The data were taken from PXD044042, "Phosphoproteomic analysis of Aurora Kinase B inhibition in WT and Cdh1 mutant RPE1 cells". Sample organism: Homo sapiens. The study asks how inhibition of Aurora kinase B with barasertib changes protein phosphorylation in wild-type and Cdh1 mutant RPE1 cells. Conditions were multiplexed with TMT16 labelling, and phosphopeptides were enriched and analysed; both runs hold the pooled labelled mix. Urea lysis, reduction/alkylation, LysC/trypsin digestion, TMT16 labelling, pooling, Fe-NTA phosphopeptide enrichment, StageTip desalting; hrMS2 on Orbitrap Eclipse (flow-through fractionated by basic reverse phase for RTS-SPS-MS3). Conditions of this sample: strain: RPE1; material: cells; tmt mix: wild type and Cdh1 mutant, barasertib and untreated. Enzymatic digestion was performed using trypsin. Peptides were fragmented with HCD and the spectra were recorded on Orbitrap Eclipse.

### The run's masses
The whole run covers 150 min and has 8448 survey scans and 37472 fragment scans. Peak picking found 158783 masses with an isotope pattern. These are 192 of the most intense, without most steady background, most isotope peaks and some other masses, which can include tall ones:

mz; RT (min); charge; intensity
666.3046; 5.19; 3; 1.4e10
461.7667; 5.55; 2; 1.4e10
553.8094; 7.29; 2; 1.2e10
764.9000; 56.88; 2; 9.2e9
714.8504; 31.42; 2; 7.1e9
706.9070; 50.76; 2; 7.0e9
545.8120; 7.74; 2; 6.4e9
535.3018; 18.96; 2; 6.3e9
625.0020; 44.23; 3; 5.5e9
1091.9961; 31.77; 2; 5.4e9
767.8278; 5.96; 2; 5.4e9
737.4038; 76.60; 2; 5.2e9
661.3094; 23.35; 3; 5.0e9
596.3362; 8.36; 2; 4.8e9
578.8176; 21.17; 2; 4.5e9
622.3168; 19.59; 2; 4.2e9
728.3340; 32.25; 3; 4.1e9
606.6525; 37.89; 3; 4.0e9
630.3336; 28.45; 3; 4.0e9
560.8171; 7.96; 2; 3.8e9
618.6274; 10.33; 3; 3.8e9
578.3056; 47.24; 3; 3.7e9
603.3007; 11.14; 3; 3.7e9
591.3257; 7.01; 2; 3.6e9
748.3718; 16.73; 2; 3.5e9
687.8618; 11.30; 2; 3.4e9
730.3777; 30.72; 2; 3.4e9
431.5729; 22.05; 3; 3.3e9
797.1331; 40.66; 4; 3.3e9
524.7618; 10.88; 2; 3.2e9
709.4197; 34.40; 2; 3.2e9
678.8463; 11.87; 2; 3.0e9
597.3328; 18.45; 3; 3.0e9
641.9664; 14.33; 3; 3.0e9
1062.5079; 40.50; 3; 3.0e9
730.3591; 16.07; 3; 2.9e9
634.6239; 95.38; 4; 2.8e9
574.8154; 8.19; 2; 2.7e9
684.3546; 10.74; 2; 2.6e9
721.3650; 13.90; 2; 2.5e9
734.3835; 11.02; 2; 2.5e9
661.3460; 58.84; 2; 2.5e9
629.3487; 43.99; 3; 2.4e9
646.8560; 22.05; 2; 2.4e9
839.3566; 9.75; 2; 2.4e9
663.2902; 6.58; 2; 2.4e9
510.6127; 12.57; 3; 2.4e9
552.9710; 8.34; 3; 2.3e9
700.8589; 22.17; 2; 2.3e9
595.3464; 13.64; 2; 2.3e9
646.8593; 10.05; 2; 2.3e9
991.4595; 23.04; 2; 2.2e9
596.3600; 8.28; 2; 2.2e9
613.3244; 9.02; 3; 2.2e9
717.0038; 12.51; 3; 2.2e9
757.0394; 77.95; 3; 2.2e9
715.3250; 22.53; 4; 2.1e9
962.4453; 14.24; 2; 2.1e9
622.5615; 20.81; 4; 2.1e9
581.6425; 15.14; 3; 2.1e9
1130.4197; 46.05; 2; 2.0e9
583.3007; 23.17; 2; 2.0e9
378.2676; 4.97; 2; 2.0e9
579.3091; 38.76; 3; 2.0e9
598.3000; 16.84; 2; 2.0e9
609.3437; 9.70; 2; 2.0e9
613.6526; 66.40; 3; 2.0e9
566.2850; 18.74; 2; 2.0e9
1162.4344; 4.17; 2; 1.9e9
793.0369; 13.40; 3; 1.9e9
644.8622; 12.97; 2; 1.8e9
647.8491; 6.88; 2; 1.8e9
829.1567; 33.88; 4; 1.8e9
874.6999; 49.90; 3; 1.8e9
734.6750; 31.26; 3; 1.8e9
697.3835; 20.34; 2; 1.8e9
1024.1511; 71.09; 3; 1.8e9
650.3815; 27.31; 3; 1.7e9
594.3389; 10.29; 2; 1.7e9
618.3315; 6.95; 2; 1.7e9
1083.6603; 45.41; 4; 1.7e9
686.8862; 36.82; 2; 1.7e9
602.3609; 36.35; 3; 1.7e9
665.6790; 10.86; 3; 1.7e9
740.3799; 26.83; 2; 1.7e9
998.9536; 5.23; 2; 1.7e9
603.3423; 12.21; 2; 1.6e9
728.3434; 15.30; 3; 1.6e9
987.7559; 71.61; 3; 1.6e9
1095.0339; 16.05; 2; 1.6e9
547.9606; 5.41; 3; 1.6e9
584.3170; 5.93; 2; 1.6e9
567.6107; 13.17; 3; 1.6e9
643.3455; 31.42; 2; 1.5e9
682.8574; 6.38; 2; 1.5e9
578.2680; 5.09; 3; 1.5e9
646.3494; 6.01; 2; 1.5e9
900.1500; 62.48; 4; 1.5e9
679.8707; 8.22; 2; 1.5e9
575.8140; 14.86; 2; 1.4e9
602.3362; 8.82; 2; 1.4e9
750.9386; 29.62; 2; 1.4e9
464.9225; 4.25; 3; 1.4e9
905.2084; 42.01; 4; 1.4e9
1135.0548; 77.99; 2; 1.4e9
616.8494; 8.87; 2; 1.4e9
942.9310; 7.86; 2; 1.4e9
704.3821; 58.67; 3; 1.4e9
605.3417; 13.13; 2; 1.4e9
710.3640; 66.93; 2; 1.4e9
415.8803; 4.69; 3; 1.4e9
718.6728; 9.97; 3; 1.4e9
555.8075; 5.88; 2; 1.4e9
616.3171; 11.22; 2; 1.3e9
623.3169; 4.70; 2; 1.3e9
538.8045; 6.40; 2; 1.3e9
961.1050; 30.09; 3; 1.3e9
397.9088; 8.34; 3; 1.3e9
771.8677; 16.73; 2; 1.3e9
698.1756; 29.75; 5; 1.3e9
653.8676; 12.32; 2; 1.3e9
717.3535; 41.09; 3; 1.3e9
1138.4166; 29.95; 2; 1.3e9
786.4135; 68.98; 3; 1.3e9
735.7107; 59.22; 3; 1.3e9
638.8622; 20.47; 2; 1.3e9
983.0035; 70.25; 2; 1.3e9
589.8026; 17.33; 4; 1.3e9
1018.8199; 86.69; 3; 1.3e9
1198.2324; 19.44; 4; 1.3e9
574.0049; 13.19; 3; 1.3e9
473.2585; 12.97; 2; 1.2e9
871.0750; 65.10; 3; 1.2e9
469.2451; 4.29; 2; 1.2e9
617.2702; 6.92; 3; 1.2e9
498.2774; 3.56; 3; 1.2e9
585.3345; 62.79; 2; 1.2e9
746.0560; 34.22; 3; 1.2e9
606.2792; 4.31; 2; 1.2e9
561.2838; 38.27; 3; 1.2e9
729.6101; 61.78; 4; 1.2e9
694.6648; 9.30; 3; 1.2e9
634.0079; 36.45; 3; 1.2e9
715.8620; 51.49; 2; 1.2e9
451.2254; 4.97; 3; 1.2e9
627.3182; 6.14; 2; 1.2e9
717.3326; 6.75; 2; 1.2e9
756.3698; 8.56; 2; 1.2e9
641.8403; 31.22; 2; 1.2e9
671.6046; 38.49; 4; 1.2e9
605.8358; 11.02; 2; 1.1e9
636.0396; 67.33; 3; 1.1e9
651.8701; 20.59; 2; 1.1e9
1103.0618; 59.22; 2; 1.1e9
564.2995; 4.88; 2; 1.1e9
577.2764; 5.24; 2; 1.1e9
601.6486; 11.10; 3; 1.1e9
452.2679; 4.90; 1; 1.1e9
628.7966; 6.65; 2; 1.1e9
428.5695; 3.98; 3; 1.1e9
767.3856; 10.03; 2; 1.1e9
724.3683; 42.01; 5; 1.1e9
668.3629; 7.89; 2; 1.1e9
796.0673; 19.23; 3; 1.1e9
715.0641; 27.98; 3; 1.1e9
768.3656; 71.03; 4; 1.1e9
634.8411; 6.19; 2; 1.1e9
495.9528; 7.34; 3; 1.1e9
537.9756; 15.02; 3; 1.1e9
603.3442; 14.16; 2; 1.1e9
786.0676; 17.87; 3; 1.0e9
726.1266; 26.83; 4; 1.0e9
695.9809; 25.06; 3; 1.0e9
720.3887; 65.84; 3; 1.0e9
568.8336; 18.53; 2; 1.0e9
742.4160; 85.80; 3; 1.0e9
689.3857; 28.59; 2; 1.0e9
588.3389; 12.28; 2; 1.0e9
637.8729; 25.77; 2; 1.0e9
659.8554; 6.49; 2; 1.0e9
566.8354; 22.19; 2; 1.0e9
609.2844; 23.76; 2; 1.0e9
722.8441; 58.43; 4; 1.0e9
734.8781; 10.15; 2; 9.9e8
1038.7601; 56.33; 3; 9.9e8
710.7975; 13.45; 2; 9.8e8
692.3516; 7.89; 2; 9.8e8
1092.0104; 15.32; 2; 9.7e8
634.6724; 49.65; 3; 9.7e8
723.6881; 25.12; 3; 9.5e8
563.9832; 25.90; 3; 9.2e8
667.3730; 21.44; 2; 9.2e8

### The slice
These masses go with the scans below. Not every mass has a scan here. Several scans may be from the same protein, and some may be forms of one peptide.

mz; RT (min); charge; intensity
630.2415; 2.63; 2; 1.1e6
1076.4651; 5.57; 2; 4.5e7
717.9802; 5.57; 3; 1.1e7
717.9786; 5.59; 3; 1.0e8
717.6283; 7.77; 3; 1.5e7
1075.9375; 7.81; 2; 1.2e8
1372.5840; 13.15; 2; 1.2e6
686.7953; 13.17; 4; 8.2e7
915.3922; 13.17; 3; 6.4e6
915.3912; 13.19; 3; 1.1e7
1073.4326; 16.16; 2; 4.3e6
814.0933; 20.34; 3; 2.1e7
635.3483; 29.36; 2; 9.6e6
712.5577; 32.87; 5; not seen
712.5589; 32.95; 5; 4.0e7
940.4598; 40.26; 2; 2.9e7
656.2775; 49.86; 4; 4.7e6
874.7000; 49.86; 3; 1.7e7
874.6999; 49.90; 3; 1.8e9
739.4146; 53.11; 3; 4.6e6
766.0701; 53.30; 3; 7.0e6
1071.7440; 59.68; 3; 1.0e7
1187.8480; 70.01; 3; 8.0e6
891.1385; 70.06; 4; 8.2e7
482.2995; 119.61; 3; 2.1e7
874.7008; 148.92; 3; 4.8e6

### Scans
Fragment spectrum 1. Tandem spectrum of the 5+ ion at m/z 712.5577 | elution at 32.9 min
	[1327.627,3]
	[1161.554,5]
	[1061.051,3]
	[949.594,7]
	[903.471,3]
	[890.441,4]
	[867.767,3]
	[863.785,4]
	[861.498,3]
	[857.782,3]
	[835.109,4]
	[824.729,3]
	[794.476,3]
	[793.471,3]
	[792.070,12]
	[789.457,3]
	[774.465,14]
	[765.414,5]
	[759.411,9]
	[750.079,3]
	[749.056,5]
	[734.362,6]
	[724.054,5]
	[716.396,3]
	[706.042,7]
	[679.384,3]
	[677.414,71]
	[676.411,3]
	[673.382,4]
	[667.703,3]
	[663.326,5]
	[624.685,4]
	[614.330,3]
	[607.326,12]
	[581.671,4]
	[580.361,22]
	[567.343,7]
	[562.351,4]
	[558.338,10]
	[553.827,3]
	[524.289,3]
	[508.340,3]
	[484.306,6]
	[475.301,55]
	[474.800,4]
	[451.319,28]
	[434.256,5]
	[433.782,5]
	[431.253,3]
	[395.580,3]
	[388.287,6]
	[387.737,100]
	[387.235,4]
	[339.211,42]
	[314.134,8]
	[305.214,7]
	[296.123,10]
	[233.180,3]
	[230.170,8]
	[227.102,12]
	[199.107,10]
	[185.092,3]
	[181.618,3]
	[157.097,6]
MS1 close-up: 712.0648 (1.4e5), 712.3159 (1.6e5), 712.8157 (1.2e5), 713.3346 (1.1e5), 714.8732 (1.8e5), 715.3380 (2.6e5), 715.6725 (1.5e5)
Candidate: [TMTpro]-EK[TMTpro]T[Phospho]PS[Phospho]PK[TMTpro]EEDEEPESPPEK[TMTpro]
Est. probability: 0.98
Fragment annotation: 157.097 (int(SP-CO)) | 185.092 (int(SP)) | 199.107 (int(EP-CO)) | 227.102 (int(EP)) | 296.123 (int(PES-H2O)) | 305.214 (cleaved tag) | 314.134 (int(PES)) | 339.211 (y3++) | 387.737 (y4++) | 431.253 (y5++) | 433.782 (b2++) | 434.256 (b1) | 451.319 (y1) | 475.301 (b3-H3PO4++) | 524.289 (b3++) | 562.351 (y2-H2O) | 580.361 (y2) | 607.326 (b5-H3PO4++) | 614.330 (b7+++) | 677.414 (y3) | 774.465 (y4) | 824.729 (b12+++) | 861.498 (y5) | 890.441 (p++++) | 903.471 (int(PK[TMTpro]EED)) | 949.594 (b3-H3PO4)

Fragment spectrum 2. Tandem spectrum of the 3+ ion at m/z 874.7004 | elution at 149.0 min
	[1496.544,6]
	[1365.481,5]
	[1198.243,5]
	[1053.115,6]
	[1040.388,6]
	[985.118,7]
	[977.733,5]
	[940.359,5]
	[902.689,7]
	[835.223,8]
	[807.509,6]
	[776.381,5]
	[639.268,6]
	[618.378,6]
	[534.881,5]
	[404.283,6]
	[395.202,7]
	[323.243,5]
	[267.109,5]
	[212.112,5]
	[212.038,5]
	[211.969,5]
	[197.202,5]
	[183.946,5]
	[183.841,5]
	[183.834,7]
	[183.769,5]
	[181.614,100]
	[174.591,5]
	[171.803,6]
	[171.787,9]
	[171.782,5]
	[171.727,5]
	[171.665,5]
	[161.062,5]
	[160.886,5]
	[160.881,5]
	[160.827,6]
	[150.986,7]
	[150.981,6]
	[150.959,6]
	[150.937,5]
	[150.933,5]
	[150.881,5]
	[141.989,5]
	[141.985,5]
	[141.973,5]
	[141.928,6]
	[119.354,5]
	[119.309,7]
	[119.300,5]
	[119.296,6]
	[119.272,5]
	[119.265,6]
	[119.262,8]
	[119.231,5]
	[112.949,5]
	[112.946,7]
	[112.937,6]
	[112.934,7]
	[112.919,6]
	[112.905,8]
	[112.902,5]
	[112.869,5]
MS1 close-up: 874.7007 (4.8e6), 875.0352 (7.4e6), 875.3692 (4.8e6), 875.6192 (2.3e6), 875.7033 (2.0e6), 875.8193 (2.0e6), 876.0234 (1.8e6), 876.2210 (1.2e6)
Candidate: [TMTpro]-VVDY[Phospho]SQFQESDDADEDYGR
Est. probability: 0.70
Competing matches: [TMTpro]-VVDYS[Phospho]QFQESDDADEDYGR, probability 0.10; [TMTpro]-VVDYSQFQES[Phospho]DDADEDYGR, probability 0.05
The doubt is over which residue is modified.
Fragment annotation under the best match: 395.202 (y3) | 404.283 (b1) | 618.378 (b3) | 639.268 (y5) | 940.359 (y8)

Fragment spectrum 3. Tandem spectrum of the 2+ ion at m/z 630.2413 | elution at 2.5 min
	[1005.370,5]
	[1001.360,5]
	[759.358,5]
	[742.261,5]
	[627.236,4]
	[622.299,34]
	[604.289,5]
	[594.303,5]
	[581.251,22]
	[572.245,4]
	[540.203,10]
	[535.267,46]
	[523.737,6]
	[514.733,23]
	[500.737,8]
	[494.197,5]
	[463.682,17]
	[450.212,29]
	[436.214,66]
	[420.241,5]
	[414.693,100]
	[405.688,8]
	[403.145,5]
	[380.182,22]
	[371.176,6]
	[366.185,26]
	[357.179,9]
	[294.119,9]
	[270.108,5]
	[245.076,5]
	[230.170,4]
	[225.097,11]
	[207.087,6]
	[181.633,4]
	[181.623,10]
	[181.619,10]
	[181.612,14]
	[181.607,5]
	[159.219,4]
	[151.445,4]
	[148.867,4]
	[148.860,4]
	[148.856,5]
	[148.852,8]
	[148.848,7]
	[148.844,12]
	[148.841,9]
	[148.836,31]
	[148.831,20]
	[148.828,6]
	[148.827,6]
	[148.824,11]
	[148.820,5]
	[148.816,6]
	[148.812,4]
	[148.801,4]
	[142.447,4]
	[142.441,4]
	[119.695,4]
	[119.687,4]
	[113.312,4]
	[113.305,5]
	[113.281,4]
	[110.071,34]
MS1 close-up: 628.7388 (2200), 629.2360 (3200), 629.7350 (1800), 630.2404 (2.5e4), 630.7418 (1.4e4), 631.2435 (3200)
Candidate: [TMTpro]-DDSHS[Phospho]AED
Est. probability: 0.99
Fragment annotation: 110.071 (imm(H)) | 207.087 (int(SH-H2O)) | 225.097 (int(SH)) | 245.076 (y2-H2O) | 371.176 (b4-H2O++) | 380.182 (b4++) | 403.145 (y4-H3PO4) | 414.693 (b5-H3PO4++) | 420.241 (b1) | 450.212 (b6-H3PO4++) | 463.682 (b5++) | 514.733 (b7-H3PO4++) | 535.267 (b2) | 540.203 (y5-H3PO4) | 581.251 (p-H3PO4++) | 594.303 (a3) | 604.289 (b3-H2O) | 622.299 (b3) | 627.236 (y6-H3PO4) | 742.261 (y7-H3PO4) | 759.358 (b4)

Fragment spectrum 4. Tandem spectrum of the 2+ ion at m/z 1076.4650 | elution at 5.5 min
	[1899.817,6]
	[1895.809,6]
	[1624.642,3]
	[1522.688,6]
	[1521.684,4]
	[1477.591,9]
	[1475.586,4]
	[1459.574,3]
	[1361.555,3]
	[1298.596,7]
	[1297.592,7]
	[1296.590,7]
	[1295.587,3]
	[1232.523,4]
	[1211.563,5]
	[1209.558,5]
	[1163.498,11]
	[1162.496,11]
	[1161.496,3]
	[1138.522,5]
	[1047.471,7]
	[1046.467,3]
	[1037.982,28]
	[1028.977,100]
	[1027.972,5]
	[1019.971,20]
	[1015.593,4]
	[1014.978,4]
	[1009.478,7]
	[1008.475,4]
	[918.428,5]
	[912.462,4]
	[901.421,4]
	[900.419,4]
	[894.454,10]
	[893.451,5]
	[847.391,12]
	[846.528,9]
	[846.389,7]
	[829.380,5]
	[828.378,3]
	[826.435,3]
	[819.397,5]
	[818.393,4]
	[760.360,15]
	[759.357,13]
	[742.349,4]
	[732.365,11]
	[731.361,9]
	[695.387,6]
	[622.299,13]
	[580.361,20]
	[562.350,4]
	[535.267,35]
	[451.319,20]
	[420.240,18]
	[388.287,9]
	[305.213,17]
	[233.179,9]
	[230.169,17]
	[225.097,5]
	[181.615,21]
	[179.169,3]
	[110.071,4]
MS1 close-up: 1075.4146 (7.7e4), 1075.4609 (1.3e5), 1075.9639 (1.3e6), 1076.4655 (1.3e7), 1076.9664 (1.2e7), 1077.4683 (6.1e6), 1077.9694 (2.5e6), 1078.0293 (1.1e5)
Compared with scan 3, the neutral mass is about 892.45 Da heavier. Recurring here: that scan's b1, b2, b3 and b4.
Candidate: [TMTpro]-DDSHSAEDS[Phospho]EDEK[TMTpro]
Est. probability: 0.99
Fragment annotation: 110.071 (imm(H)) | 305.213 (cleaved tag) | 420.240 (b1) | 451.319 (y1) | 535.267 (b2) | 562.350 (y2-H2O) | 580.361 (y2) | 622.299 (b3) | 695.387 (y3) | 731.361 (a4) | 759.357 (b4) | 818.393 (a5) | 828.378 (b5-H2O) | 846.389 (b5) | 893.451 (y5-H3PO4) | 1008.475 (y6-H3PO4) | 1046.467 (b7) | 1161.496 (b8) | 1295.587 (y9-H3PO4)

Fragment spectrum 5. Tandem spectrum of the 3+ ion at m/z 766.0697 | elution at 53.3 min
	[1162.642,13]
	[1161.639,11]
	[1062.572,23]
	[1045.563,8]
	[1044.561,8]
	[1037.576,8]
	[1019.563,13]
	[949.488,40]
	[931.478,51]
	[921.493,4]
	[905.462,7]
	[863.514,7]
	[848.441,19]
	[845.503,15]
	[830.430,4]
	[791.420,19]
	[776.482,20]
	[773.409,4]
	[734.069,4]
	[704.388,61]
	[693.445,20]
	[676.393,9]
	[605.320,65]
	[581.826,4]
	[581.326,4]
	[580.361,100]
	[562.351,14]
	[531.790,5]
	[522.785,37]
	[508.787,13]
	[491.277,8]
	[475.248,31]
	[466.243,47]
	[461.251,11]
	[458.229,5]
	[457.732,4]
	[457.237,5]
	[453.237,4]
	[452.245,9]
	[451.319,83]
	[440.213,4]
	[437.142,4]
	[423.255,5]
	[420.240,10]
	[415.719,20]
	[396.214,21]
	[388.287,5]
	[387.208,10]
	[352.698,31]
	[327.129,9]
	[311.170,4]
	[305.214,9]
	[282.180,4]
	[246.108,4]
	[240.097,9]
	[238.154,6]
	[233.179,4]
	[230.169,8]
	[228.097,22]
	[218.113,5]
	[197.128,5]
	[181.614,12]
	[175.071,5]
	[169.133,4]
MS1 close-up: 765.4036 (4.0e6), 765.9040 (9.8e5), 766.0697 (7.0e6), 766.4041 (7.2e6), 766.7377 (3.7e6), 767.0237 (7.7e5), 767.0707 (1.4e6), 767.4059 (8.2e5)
Candidate: [TMTpro]-DANVSGTLVSSST[Phospho]LEK[TMTpro]
Est. probability: 0.70
Competing matches: [TMTpro]-DANVSGTLVSSS[Phospho]TLEK[TMTpro], probability 0.10; [TMTpro]-DANVSGTLVSS[Phospho]STLEK[TMTpro], probability 0.05; [TMTpro]-DANVSGTLVS[Phospho]SSTLEK[TMTpro], probability 0.05
The doubt is over which residue is modified.
Fragment annotation under the best match: 175.071 (int(SS)) | 228.097 (int(SGT-H2O)) | 246.108 (int(SGT)) | 305.214 (cleaved tag) | 420.240 (b1) | 451.319 (y1) | 491.277 (b2) | 562.351 (y2-H2O) | 580.361 (y2) | 605.320 (b3) | 676.393 (a4) | 693.445 (y3) | 704.388 (b4) | 773.409 (b5-H2O) | 776.482 (y4-H3PO4) | 791.420 (b5) | 830.430 (b6-H2O) | 848.441 (b6) | 863.514 (y5-H3PO4) | 921.493 (a7) | 931.478 (b7-H2O) | 949.488 (b7) | 1037.576 (y7-H3PO4) | 1044.561 (b8-H2O) | 1045.563 (b8-H2O isotope) | 1062.572 (b8) | 1161.639 (b9) | 1162.642 (b9 isotope)

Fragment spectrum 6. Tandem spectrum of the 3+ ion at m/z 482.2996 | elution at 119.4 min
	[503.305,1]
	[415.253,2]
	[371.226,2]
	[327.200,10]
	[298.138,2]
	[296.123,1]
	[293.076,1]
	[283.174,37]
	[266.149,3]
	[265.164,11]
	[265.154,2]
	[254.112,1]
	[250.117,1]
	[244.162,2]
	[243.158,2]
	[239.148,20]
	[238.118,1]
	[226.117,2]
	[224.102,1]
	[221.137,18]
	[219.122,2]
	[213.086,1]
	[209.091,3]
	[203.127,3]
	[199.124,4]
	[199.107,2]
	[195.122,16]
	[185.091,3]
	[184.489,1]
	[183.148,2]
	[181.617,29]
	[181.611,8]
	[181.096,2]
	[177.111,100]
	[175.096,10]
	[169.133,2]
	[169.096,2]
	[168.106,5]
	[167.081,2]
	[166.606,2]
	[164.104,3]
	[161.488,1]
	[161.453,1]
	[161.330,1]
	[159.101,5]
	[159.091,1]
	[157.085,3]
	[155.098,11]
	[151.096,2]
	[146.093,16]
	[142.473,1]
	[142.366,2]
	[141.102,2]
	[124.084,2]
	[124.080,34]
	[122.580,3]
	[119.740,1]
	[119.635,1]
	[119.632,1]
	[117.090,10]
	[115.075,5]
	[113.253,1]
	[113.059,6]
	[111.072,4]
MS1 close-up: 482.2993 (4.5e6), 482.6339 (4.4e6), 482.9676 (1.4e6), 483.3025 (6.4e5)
Candidate: none found

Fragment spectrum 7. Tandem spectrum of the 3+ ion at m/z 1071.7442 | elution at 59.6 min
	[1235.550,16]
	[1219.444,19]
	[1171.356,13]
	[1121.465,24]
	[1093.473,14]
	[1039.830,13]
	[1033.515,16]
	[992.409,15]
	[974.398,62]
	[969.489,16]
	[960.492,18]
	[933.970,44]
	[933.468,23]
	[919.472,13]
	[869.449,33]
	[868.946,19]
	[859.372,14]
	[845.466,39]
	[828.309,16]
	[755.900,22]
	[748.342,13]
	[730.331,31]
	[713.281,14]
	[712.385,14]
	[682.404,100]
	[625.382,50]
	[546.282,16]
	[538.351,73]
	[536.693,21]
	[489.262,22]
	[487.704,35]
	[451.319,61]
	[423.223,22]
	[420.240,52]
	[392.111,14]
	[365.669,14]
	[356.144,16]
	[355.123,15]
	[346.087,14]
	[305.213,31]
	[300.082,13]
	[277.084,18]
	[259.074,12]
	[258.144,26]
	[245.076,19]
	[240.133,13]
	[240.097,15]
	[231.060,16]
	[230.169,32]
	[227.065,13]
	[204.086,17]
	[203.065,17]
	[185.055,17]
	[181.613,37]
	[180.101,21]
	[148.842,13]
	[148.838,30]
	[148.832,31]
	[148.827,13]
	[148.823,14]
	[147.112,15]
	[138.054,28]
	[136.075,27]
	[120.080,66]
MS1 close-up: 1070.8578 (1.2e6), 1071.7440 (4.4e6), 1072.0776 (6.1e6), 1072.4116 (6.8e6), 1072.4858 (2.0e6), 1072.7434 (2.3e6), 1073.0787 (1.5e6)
Candidate: [TMTpro]-DS[Phospho]GS[Phospho]DEDFLM[Oxidation]EDDDDSDYGSSK[TMTpro]
Est. probability: 0.65
Competing matches: [TMTpro]-DS[Phospho]GSDEDFLM[Oxidation]EDDDDS[Phospho]DYGSSK[TMTpro], probability 0.30
The doubt is over which residue is modified.
Fragment annotation under the best match: 120.080 (imm(F)) | 136.075 (imm(Y)) | 305.213 (cleaved tag) | 346.087 (int(DDD)) | 392.111 (int(M[Oxidation]ED)) | 420.240 (b1) | 451.319 (y1) | 489.262 (b2-H3PO4) | 538.351 (y2) | 546.282 (b3-H3PO4) | 625.382 (y3) | 682.404 (y4) | 713.281 (b4-H3PO4) | 828.309 (b5-H3PO4) | 845.466 (y5) | 960.492 (y6) | 1219.444 (b8-H3PO4)

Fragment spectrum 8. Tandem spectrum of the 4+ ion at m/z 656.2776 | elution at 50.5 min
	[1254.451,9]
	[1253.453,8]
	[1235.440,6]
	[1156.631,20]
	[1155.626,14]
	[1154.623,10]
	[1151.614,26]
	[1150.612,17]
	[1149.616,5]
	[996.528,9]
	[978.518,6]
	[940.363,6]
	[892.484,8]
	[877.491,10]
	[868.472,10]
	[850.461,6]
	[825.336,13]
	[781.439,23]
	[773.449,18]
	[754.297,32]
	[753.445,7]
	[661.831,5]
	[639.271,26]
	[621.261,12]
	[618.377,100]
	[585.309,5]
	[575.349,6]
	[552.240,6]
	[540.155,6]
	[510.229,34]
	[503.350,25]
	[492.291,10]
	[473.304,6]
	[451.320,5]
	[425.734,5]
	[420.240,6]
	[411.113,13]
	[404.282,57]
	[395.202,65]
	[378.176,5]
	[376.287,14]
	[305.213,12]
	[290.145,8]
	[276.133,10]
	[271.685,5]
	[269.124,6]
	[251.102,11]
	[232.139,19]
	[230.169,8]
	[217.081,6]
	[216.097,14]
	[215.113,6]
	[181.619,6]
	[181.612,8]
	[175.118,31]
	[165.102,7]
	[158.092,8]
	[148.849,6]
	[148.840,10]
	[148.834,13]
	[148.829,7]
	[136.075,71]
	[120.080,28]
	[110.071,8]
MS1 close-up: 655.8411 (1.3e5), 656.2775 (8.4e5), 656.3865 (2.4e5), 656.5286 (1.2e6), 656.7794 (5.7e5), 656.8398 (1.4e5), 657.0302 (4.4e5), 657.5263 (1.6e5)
Candidate: [TMTpro]-VVDYSQFQES[Phospho]DDADEDYGR
Est. probability: 0.95
Fragment annotation: 120.080 (imm(F)) | 136.075 (imm(Y)) | 158.092 (y1-NH3) | 175.118 (y1) | 215.113 (y2-NH3) | 216.097 (int(SQ)) | 232.139 (y2) | 251.102 (int(YS)) | 276.133 (int(QF)) | 305.213 (cleaved tag) | 376.287 (a1) | 378.176 (y3-NH3) | 395.202 (y3) | 404.282 (b1) | 503.350 (b2) | 510.229 (y4) | 618.377 (b3) | 621.261 (y5-H2O) | 639.271 (y5) | 753.445 (a4) | 754.297 (y6) | 781.439 (b4) | 825.336 (y7) | 850.461 (b5-H2O) | 868.472 (b5) | 940.363 (y8) | 978.518 (b6-H2O) | 996.528 (b6) | 1253.453 (y11-H3PO4) | 1254.451 (y11-H3PO4 isotope)

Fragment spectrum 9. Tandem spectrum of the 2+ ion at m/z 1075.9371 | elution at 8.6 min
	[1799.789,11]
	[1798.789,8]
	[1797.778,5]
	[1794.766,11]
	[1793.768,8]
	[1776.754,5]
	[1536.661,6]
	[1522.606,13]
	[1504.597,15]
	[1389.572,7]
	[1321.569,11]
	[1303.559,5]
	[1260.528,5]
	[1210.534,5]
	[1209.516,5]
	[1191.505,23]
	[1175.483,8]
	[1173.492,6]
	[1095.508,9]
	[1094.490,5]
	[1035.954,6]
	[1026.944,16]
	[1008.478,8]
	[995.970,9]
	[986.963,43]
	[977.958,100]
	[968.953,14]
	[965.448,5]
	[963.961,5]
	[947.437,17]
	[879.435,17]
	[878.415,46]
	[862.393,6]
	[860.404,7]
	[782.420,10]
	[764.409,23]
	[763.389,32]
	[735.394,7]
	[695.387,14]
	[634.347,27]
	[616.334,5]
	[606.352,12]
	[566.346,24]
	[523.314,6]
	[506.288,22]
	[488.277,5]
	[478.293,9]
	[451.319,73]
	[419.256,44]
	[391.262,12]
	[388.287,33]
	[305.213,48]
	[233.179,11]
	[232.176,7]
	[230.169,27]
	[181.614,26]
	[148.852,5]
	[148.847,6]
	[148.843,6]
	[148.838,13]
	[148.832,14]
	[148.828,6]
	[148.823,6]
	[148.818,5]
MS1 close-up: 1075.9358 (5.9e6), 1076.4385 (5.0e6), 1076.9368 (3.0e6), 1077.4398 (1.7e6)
Candidate: [TMTpro]-NSQEDS[Phospho]EDS[Phospho]EDK[TMTpro]
Est. probability: 0.99
Fragment annotation: 305.213 (cleaved tag) | 391.262 (a1) | 419.256 (b1) | 451.319 (y1) | 478.293 (a2) | 488.277 (b2-H2O) | 506.288 (b2) | 566.346 (y2) | 606.352 (a3) | 616.334 (b3-H2O) | 634.347 (b3) | 695.387 (y3) | 735.394 (a4) | 763.389 (b4) | 764.409 (y4-H3PO4) | 860.404 (b5-H2O) | 862.393 (y4) | 878.415 (b5) | 879.435 (y5-H3PO4) | 947.437 (b6-H3PO4) | 1008.478 (y6-H3PO4) | 1026.944 (p-H3PO4++) | 1175.483 (y7-H3PO4) | 1191.505 (b8-H3PO4)

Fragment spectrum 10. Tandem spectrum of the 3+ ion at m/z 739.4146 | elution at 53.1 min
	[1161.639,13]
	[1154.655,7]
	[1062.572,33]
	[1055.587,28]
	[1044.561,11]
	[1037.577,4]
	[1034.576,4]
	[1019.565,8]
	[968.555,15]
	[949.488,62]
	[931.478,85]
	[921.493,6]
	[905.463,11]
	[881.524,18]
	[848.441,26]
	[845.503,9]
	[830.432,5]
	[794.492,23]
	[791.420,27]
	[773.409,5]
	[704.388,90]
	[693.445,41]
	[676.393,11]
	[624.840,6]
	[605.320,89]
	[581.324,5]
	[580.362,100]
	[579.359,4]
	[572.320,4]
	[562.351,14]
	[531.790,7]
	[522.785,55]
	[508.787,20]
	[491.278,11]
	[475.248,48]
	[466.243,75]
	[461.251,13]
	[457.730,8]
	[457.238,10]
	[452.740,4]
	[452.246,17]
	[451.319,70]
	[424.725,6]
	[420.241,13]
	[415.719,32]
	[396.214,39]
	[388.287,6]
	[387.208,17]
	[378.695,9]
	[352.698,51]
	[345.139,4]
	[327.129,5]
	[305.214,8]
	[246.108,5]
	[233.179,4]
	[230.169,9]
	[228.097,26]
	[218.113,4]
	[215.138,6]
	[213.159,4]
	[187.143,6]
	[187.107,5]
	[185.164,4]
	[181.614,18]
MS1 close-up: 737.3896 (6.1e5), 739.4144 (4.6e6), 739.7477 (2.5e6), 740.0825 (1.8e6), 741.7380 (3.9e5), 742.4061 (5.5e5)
Candidate: [TMTpro]-DANVSGTLVSSSTLEK[TMTpro]
Est. probability: 0.99
Fragment annotation: 185.164 (int(LV-CO)) | 187.107 (int(VS)) | 187.143 (int(TL-CO)) | 213.159 (int(LV)) | 215.138 (int(TL)) | 228.097 (int(SGT-H2O)) | 246.108 (int(SGT)) | 305.214 (cleaved tag) | 420.241 (b1) | 451.319 (y1) | 491.278 (b2) | 562.351 (y2-H2O) | 580.362 (y2) | 605.320 (b3) | 676.393 (a4) | 693.445 (y3) | 704.388 (b4) | 773.409 (b5-H2O) | 791.420 (b5) | 794.492 (y4) | 830.432 (b6-H2O) | 848.441 (b6) | 881.524 (y5) | 921.493 (a7) | 931.478 (b7-H2O) | 949.488 (b7) | 968.555 (y6) | 1034.576 (a8) | 1037.577 (y7-H2O) | 1044.561 (b8-H2O) | 1055.587 (y7) | 1062.572 (b8) | 1154.655 (y8) | 1161.639 (b9)

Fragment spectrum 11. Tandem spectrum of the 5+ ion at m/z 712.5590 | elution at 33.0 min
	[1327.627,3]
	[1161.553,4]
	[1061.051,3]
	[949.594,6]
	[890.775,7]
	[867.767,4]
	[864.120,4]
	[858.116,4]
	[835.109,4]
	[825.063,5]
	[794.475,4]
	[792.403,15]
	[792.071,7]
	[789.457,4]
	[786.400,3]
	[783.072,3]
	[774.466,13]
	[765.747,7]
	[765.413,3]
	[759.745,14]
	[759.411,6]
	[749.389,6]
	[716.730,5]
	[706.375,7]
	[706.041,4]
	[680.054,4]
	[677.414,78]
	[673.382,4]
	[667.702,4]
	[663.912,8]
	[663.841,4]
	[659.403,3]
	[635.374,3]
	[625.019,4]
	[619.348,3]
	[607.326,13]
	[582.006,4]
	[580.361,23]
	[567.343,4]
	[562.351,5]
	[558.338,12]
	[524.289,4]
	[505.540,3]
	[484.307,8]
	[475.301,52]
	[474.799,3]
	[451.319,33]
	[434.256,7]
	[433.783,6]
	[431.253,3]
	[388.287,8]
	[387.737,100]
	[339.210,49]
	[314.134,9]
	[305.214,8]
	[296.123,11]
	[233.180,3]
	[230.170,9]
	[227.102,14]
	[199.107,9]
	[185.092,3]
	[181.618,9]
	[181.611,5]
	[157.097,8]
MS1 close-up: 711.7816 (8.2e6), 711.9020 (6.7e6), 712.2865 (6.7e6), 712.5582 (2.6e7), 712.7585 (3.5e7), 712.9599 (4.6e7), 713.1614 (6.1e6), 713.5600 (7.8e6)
Same precursor as scan 1 and at about the same time. The peaks in common include scan 1's b3++, y1, y2, y3, y3++, y4, y4++ and y5++.
Candidate: [TMTpro]-EK[TMTpro]T[Phospho]PS[Phospho]PK[TMTpro]EEDEEPESPPEK[TMTpro]
Est. probability: 0.80
Competing matches: [TMTpro]-EK[TMTpro]T[Phospho]PSPK[TMTpro]EEDEEPES[Phospho]PPEK[TMTpro], probability 0.15
The doubt is over which residue is modified.
Fragment annotation under the best match: 157.097 (int(SP-CO)) | 185.092 (int(SP)) | 199.107 (int(EP-CO)) | 227.102 (int(EP)) | 296.123 (int(PES-H2O)) | 305.214 (cleaved tag) | 314.134 (int(PES)) | 339.210 (y3++) | 387.737 (y4++) | 431.253 (y5++) | 433.783 (b2++) | 434.256 (b1) | 451.319 (y1) | 475.301 (b3-H3PO4++) | 524.289 (b3++) | 562.351 (y2-H2O) | 580.361 (y2) | 607.326 (b5-H3PO4++) | 659.403 (y3-H2O) | 677.414 (y3) | 774.466 (y4) | 949.594 (b3-H3PO4)

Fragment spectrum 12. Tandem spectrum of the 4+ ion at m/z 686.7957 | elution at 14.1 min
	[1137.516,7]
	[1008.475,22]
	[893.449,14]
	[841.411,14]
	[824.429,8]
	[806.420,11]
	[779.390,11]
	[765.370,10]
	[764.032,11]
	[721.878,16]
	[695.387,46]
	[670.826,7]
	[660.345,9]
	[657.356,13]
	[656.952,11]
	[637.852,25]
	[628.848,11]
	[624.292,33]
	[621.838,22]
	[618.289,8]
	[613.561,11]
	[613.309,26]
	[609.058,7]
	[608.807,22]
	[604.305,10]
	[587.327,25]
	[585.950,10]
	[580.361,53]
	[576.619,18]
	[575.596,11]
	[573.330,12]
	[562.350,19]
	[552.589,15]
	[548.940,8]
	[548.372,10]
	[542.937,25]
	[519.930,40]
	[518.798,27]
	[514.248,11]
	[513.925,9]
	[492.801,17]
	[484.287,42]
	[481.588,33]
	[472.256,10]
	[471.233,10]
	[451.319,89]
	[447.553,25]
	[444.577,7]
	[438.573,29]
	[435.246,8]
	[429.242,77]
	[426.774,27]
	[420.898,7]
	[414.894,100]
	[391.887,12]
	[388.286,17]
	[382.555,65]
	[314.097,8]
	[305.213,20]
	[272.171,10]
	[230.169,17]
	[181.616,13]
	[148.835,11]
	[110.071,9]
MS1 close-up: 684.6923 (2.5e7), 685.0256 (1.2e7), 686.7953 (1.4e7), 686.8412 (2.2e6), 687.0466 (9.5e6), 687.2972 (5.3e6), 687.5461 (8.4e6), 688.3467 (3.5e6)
Compared with scan 4, the neutral mass is about 592.24 Da heavier. The peaks in common include that scan's y1, y2 and y3.
Candidate: [TMTpro]-K[TMTpro]DDS[Phospho]HS[Phospho]AEDS[Phospho]EDEK[TMTpro]
Est. probability: 0.98
Fragment annotation: 110.071 (imm(H)) | 305.213 (cleaved tag) | 426.774 (b2++) | 451.319 (y1) | 484.287 (b3++) | 518.798 (b4-H3PO4++) | 562.350 (y2-H2O) | 580.361 (y2) | 587.327 (b5-H3PO4++) | 670.826 (b6-H3PO4++) | 695.387 (y3) | 806.420 (y4-H2O) | 824.429 (y4) | 893.449 (y5-H3PO4) | 1008.475 (y6-H3PO4) | 1137.516 (y7-H3PO4)

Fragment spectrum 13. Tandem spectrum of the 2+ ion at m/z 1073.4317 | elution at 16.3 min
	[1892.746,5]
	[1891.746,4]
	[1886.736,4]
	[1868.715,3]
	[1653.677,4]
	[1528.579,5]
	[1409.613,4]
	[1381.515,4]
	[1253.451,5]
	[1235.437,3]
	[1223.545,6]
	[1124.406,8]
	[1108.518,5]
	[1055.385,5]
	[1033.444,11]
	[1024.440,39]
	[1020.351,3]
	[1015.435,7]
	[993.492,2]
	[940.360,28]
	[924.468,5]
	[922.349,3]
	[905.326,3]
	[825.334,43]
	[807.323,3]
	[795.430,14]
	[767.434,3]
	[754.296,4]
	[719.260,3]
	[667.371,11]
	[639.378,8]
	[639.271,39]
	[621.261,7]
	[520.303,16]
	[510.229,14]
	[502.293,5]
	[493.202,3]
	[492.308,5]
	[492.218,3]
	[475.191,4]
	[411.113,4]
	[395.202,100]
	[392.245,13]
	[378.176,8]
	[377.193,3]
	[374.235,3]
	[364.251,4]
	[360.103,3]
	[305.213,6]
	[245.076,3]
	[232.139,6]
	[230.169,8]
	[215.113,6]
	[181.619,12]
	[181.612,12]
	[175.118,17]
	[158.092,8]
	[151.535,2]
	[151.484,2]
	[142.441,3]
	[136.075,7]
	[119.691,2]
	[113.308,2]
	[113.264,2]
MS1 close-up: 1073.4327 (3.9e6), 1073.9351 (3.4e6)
Against scan 8, this peptide measures about 476.23 Da lighter. Recurring here: scan 8's y1, y2, y3, y4, y5, y6, y7 and y8. Shifted by that mass: that scan's b5 to 392.245 (b1 here), b6 to 520.303 (b2 here).
Candidate: [TMTpro]-SQFQES[Phospho]DDADEDYGR
Est. probability: 0.99
Fragment annotation: 136.075 (imm(Y)) | 158.092 (y1-NH3) | 175.118 (y1) | 215.113 (y2-NH3) | 232.139 (y2) | 245.076 (int(DE)) | 305.213 (cleaved tag) | 360.103 (int(DED)) | 364.251 (a1) | 377.193 (y3-H2O) | 378.176 (y3-NH3) | 392.245 (b1) | 395.202 (y3) | 492.218 (y4-H2O) | 492.308 (a2) | 493.202 (y4-NH3) | 502.293 (b2-H2O) | 510.229 (y4) | 520.303 (b2) | 621.261 (y5-H2O) | 639.271 (y5) | 639.378 (a3) | 667.371 (b3) | 754.296 (y6) | 767.434 (a4) | 795.430 (b4) | 807.323 (y7-H2O) | 825.334 (y7) | 922.349 (y8-H2O) | 924.468 (b5) | 940.360 (y8) | 993.492 (b6-H3PO4) | 1024.440 (p-H3PO4++) | 1055.385 (y9) | 1108.518 (b7-H3PO4) | 1124.406 (y10-H3PO4) | 1223.545 (b8-H3PO4) | 1253.451 (y11-H3PO4) | 1381.515 (y12-H3PO4) | 1409.613 (b10-H3PO4) | 1528.579 (y13-H3PO4) | 1653.677 (b12-H3PO4)

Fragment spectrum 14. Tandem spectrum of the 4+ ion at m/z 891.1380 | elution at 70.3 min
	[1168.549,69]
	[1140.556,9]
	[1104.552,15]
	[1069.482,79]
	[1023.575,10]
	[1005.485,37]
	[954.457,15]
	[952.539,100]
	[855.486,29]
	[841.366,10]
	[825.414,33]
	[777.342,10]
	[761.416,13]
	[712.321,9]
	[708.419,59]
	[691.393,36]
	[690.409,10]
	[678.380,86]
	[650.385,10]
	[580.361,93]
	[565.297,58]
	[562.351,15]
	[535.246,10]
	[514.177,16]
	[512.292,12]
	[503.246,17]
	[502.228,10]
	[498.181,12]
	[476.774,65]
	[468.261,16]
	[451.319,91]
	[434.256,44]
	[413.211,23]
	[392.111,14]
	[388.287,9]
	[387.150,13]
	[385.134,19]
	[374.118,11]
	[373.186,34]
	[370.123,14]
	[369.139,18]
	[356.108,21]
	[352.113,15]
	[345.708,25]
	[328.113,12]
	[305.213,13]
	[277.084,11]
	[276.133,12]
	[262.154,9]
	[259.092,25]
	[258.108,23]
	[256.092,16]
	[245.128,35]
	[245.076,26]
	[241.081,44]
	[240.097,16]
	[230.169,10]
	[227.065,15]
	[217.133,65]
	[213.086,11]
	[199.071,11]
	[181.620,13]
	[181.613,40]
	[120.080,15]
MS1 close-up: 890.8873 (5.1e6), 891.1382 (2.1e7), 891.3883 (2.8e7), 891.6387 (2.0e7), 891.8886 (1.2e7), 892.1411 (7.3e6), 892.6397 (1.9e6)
Candidate: [TMTpro]-EMLM[Oxidation]EDVGS[Phospho]EEEQEEEDEAPFQEK[TMTpro]
Est. probability: 0.99
Fragment annotation: 120.080 (imm(F)) | 217.133 (int(PF-CO)) | 227.065 (int(ED-H2O)) | 240.097 (int(EQ-H2O)) | 241.081 (int(EE-H2O)) | 245.076 (int(ED)) | 245.128 (int(PF)) | 258.108 (int(EQ)) | 259.092 (int(EE)) | 276.133 (int(FQ)) | 277.084 (int(M[Oxidation]E)) | 305.213 (cleaved tag) | 345.708 (y3-H2O++) | 356.108 (int(EED-H2O)) | 369.139 (int(EEQ-H2O)) | 373.186 (int(PFQ)) | 374.118 (int(EED)) | 387.150 (int(EEQ)) | 392.111 (int(M[Oxidation]ED)) | 434.256 (b1) | 451.319 (y1) | 468.261 (y5-NH3++) | 476.774 (y5++) | 502.228 (int(PFQE)) | 512.292 (y6++) | 562.351 (y2-H2O) | 565.297 (b2) | 580.361 (y2) | 650.385 (a3) | 678.380 (b3) | 690.409 (y3-H2O) | 691.393 (y3-NH3) | 708.419 (y3) | 761.416 (b4-CH4SO) | 825.414 (b4) | 855.486 (y4) | 952.539 (y5) | 954.457 (b5) | 1005.485 (b6-CH4SO) | 1023.575 (y6) | 1069.482 (b6) | 1104.552 (b7-CH4SO) | 1140.556 (a7) | 1168.549 (b7)

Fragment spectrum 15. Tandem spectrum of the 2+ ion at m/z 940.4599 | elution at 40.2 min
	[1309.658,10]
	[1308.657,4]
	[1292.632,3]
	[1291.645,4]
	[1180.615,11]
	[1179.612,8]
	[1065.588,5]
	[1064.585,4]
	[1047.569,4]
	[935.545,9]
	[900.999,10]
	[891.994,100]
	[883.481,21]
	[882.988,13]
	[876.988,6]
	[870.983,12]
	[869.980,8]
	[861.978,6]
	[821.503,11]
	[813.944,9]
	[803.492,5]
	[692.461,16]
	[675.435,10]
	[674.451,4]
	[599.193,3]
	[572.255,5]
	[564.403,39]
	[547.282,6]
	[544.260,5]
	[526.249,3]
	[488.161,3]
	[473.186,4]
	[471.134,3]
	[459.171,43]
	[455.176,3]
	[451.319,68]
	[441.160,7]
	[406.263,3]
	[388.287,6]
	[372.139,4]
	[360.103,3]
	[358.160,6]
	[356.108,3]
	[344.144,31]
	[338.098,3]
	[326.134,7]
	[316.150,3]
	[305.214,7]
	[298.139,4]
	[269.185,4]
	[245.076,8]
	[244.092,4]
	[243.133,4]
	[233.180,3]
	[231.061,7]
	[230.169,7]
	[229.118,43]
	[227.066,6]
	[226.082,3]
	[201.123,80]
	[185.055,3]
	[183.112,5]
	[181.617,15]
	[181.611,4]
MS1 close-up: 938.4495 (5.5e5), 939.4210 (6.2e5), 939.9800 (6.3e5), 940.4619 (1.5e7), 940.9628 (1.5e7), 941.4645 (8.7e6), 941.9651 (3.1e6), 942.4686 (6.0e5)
Candidate: DLDDIEDENEQLK[TMTpro]
Est. probability: 0.99
Fragment annotation: 201.123 (a2) | 226.082 (int(EN-H2O)) | 227.066 (int(ED-H2O)) | 229.118 (b2) | 231.061 (int(DD)) | 243.133 (int(IE)) | 244.092 (int(EN)) | 245.076 (int(ED)) | 305.214 (cleaved tag) | 316.150 (a3) | 326.134 (b3-H2O) | 344.144 (b3) | 358.160 (int(DIE)) | 441.160 (b4-H2O) | 451.319 (y1) | 459.171 (b4) | 473.186 (int(DDIE)) | 488.161 (int(EDEN)) | 544.260 (a5) | 564.403 (y2) | 572.255 (b5) | 674.451 (y3-H2O) | 675.435 (y3-NH3) | 692.461 (y3) | 803.492 (y4-H2O) | 821.503 (y4) | 935.545 (y5) | 1047.569 (y6-NH3) | 1064.585 (y6) | 1065.588 (y6 isotope) | 1179.612 (y7) | 1180.615 (y7 isotope) | 1308.657 (y8)

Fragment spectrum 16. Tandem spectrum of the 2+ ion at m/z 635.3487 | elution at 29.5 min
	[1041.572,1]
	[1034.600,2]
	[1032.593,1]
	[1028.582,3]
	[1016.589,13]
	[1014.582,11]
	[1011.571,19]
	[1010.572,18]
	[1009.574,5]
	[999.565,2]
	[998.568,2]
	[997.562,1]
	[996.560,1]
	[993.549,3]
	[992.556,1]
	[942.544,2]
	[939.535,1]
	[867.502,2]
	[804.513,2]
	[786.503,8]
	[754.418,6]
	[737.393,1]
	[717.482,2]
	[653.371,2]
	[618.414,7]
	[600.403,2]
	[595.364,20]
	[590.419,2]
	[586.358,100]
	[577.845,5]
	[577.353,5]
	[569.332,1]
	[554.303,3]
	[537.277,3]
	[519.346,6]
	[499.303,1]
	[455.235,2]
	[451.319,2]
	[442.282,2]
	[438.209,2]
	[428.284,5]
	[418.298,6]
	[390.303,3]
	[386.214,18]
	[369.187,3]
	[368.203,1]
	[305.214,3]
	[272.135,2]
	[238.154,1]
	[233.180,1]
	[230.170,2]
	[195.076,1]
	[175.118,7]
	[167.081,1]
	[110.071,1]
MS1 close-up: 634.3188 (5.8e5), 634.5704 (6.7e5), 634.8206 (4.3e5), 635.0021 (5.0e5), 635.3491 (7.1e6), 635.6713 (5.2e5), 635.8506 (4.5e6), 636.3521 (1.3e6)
Candidate: [TMTpro]-LTVVS[Phospho]PNR
Est. probability: 0.99
Fragment annotation: 175.118 (y1) | 272.135 (y2-NH3) | 305.214 (cleaved tag) | 368.203 (y3-H2O) | 369.187 (y3-NH3) | 386.214 (y3) | 390.303 (a1) | 418.298 (b1) | 455.235 (y4-H3PO4) | 519.346 (b2) | 554.303 (y5-H3PO4) | 586.358 (p-H3PO4++) | 590.419 (a3) | 600.403 (b3-H2O) | 618.414 (b3) | 653.371 (y6-H3PO4) | 717.482 (b4) | 754.418 (y7-H3PO4) | 786.503 (b5-H3PO4)

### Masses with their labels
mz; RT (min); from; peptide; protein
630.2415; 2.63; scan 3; [TMTpro]-DDSHS[Phospho]AED; NUCKS1
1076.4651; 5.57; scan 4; [TMTpro]-DDSHSAEDS[Phospho]EDEK[TMTpro]; NUCKS1
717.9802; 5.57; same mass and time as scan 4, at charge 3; [TMTpro]-DDSHSAEDS[Phospho]EDEK[TMTpro]; NUCKS1
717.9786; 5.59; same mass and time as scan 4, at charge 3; [TMTpro]-DDSHSAEDS[Phospho]EDEK[TMTpro]; NUCKS1
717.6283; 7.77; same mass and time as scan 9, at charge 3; [TMTpro]-NSQEDS[Phospho]EDS[Phospho]EDK[TMTpro]; NUCKS1
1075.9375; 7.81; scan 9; [TMTpro]-NSQEDS[Phospho]EDS[Phospho]EDK[TMTpro]; NUCKS1
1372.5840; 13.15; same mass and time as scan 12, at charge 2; [TMTpro]-K[TMTpro]DDS[Phospho]HS[Phospho]AEDS[Phospho]EDEK[TMTpro]; NUCKS1
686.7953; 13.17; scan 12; [TMTpro]-K[TMTpro]DDS[Phospho]HS[Phospho]AEDS[Phospho]EDEK[TMTpro]; NUCKS1
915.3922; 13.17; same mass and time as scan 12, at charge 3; [TMTpro]-K[TMTpro]DDS[Phospho]HS[Phospho]AEDS[Phospho]EDEK[TMTpro]; NUCKS1
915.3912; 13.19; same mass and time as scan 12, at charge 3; [TMTpro]-K[TMTpro]DDS[Phospho]HS[Phospho]AEDS[Phospho]EDEK[TMTpro]; NUCKS1
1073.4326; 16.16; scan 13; [TMTpro]-SQFQES[Phospho]DDADEDYGR; NUCKS1
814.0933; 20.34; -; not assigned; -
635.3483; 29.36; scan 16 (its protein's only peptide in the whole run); [TMTpro]-LTVVS[Phospho]PNR; HAPSTR1 (rests on one peptide)
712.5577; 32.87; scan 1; [TMTpro]-EK[TMTpro]T[Phospho]PS[Phospho]PK[TMTpro]EEDEEPESPPEK[TMTpro]; NUCKS1
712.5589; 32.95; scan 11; [TMTpro]-EK[TMTpro]T[Phospho]PS[Phospho]PK[TMTpro]EEDEEPESPPEK[TMTpro] (site uncertain); NUCKS1
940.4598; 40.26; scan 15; DLDDIEDENEQLK[TMTpro]; PAWR
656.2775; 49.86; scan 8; [TMTpro]-VVDYSQFQES[Phospho]DDADEDYGR; NUCKS1
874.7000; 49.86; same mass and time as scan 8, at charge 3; [TMTpro]-VVDYSQFQES[Phospho]DDADEDYGR; NUCKS1
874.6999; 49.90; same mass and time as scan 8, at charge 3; [TMTpro]-VVDYSQFQES[Phospho]DDADEDYGR; NUCKS1
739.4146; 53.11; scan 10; [TMTpro]-DANVSGTLVSSSTLEK[TMTpro]; PAWR
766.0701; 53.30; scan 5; [TMTpro]-DANVSGTLVSSST[Phospho]LEK[TMTpro] (site uncertain); PAWR
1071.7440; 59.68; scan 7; [TMTpro]-DS[Phospho]GS[Phospho]DEDFLM[Oxidation]EDDDDSDYGSSK[TMTpro] (site uncertain); NUCKS1
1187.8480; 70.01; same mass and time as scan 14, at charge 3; [TMTpro]-EMLM[Oxidation]EDVGS[Phospho]EEEQEEEDEAPFQEK[TMTpro]; NUCKS1
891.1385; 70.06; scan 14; [TMTpro]-EMLM[Oxidation]EDVGS[Phospho]EEEQEEEDEAPFQEK[TMTpro]; NUCKS1
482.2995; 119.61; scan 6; not assigned; -
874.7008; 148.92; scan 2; [TMTpro]-VVDY[Phospho]SQFQESDDADEDYGR (site uncertain); NUCKS1

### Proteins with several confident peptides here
- Scans 1, 2, 3, 4, 7, 8, 9, 11, 12, 13 and 14: 9 peptides of Nuclear ubiquitous casein and cyclin-dependent kinase substrate 1 (NUCKS1, Q9H1E3). These scans cover residues 10-28, 53-64, 70-83, 105-150 and 200-218 of its 243 residues.
- Scans 5, 10 and 15: 2 peptides of PRKC apoptosis WT1 regulator protein (PAWR, Q96IZ0). These scans cover residues 255-270 and 313-325 of its 340 residues.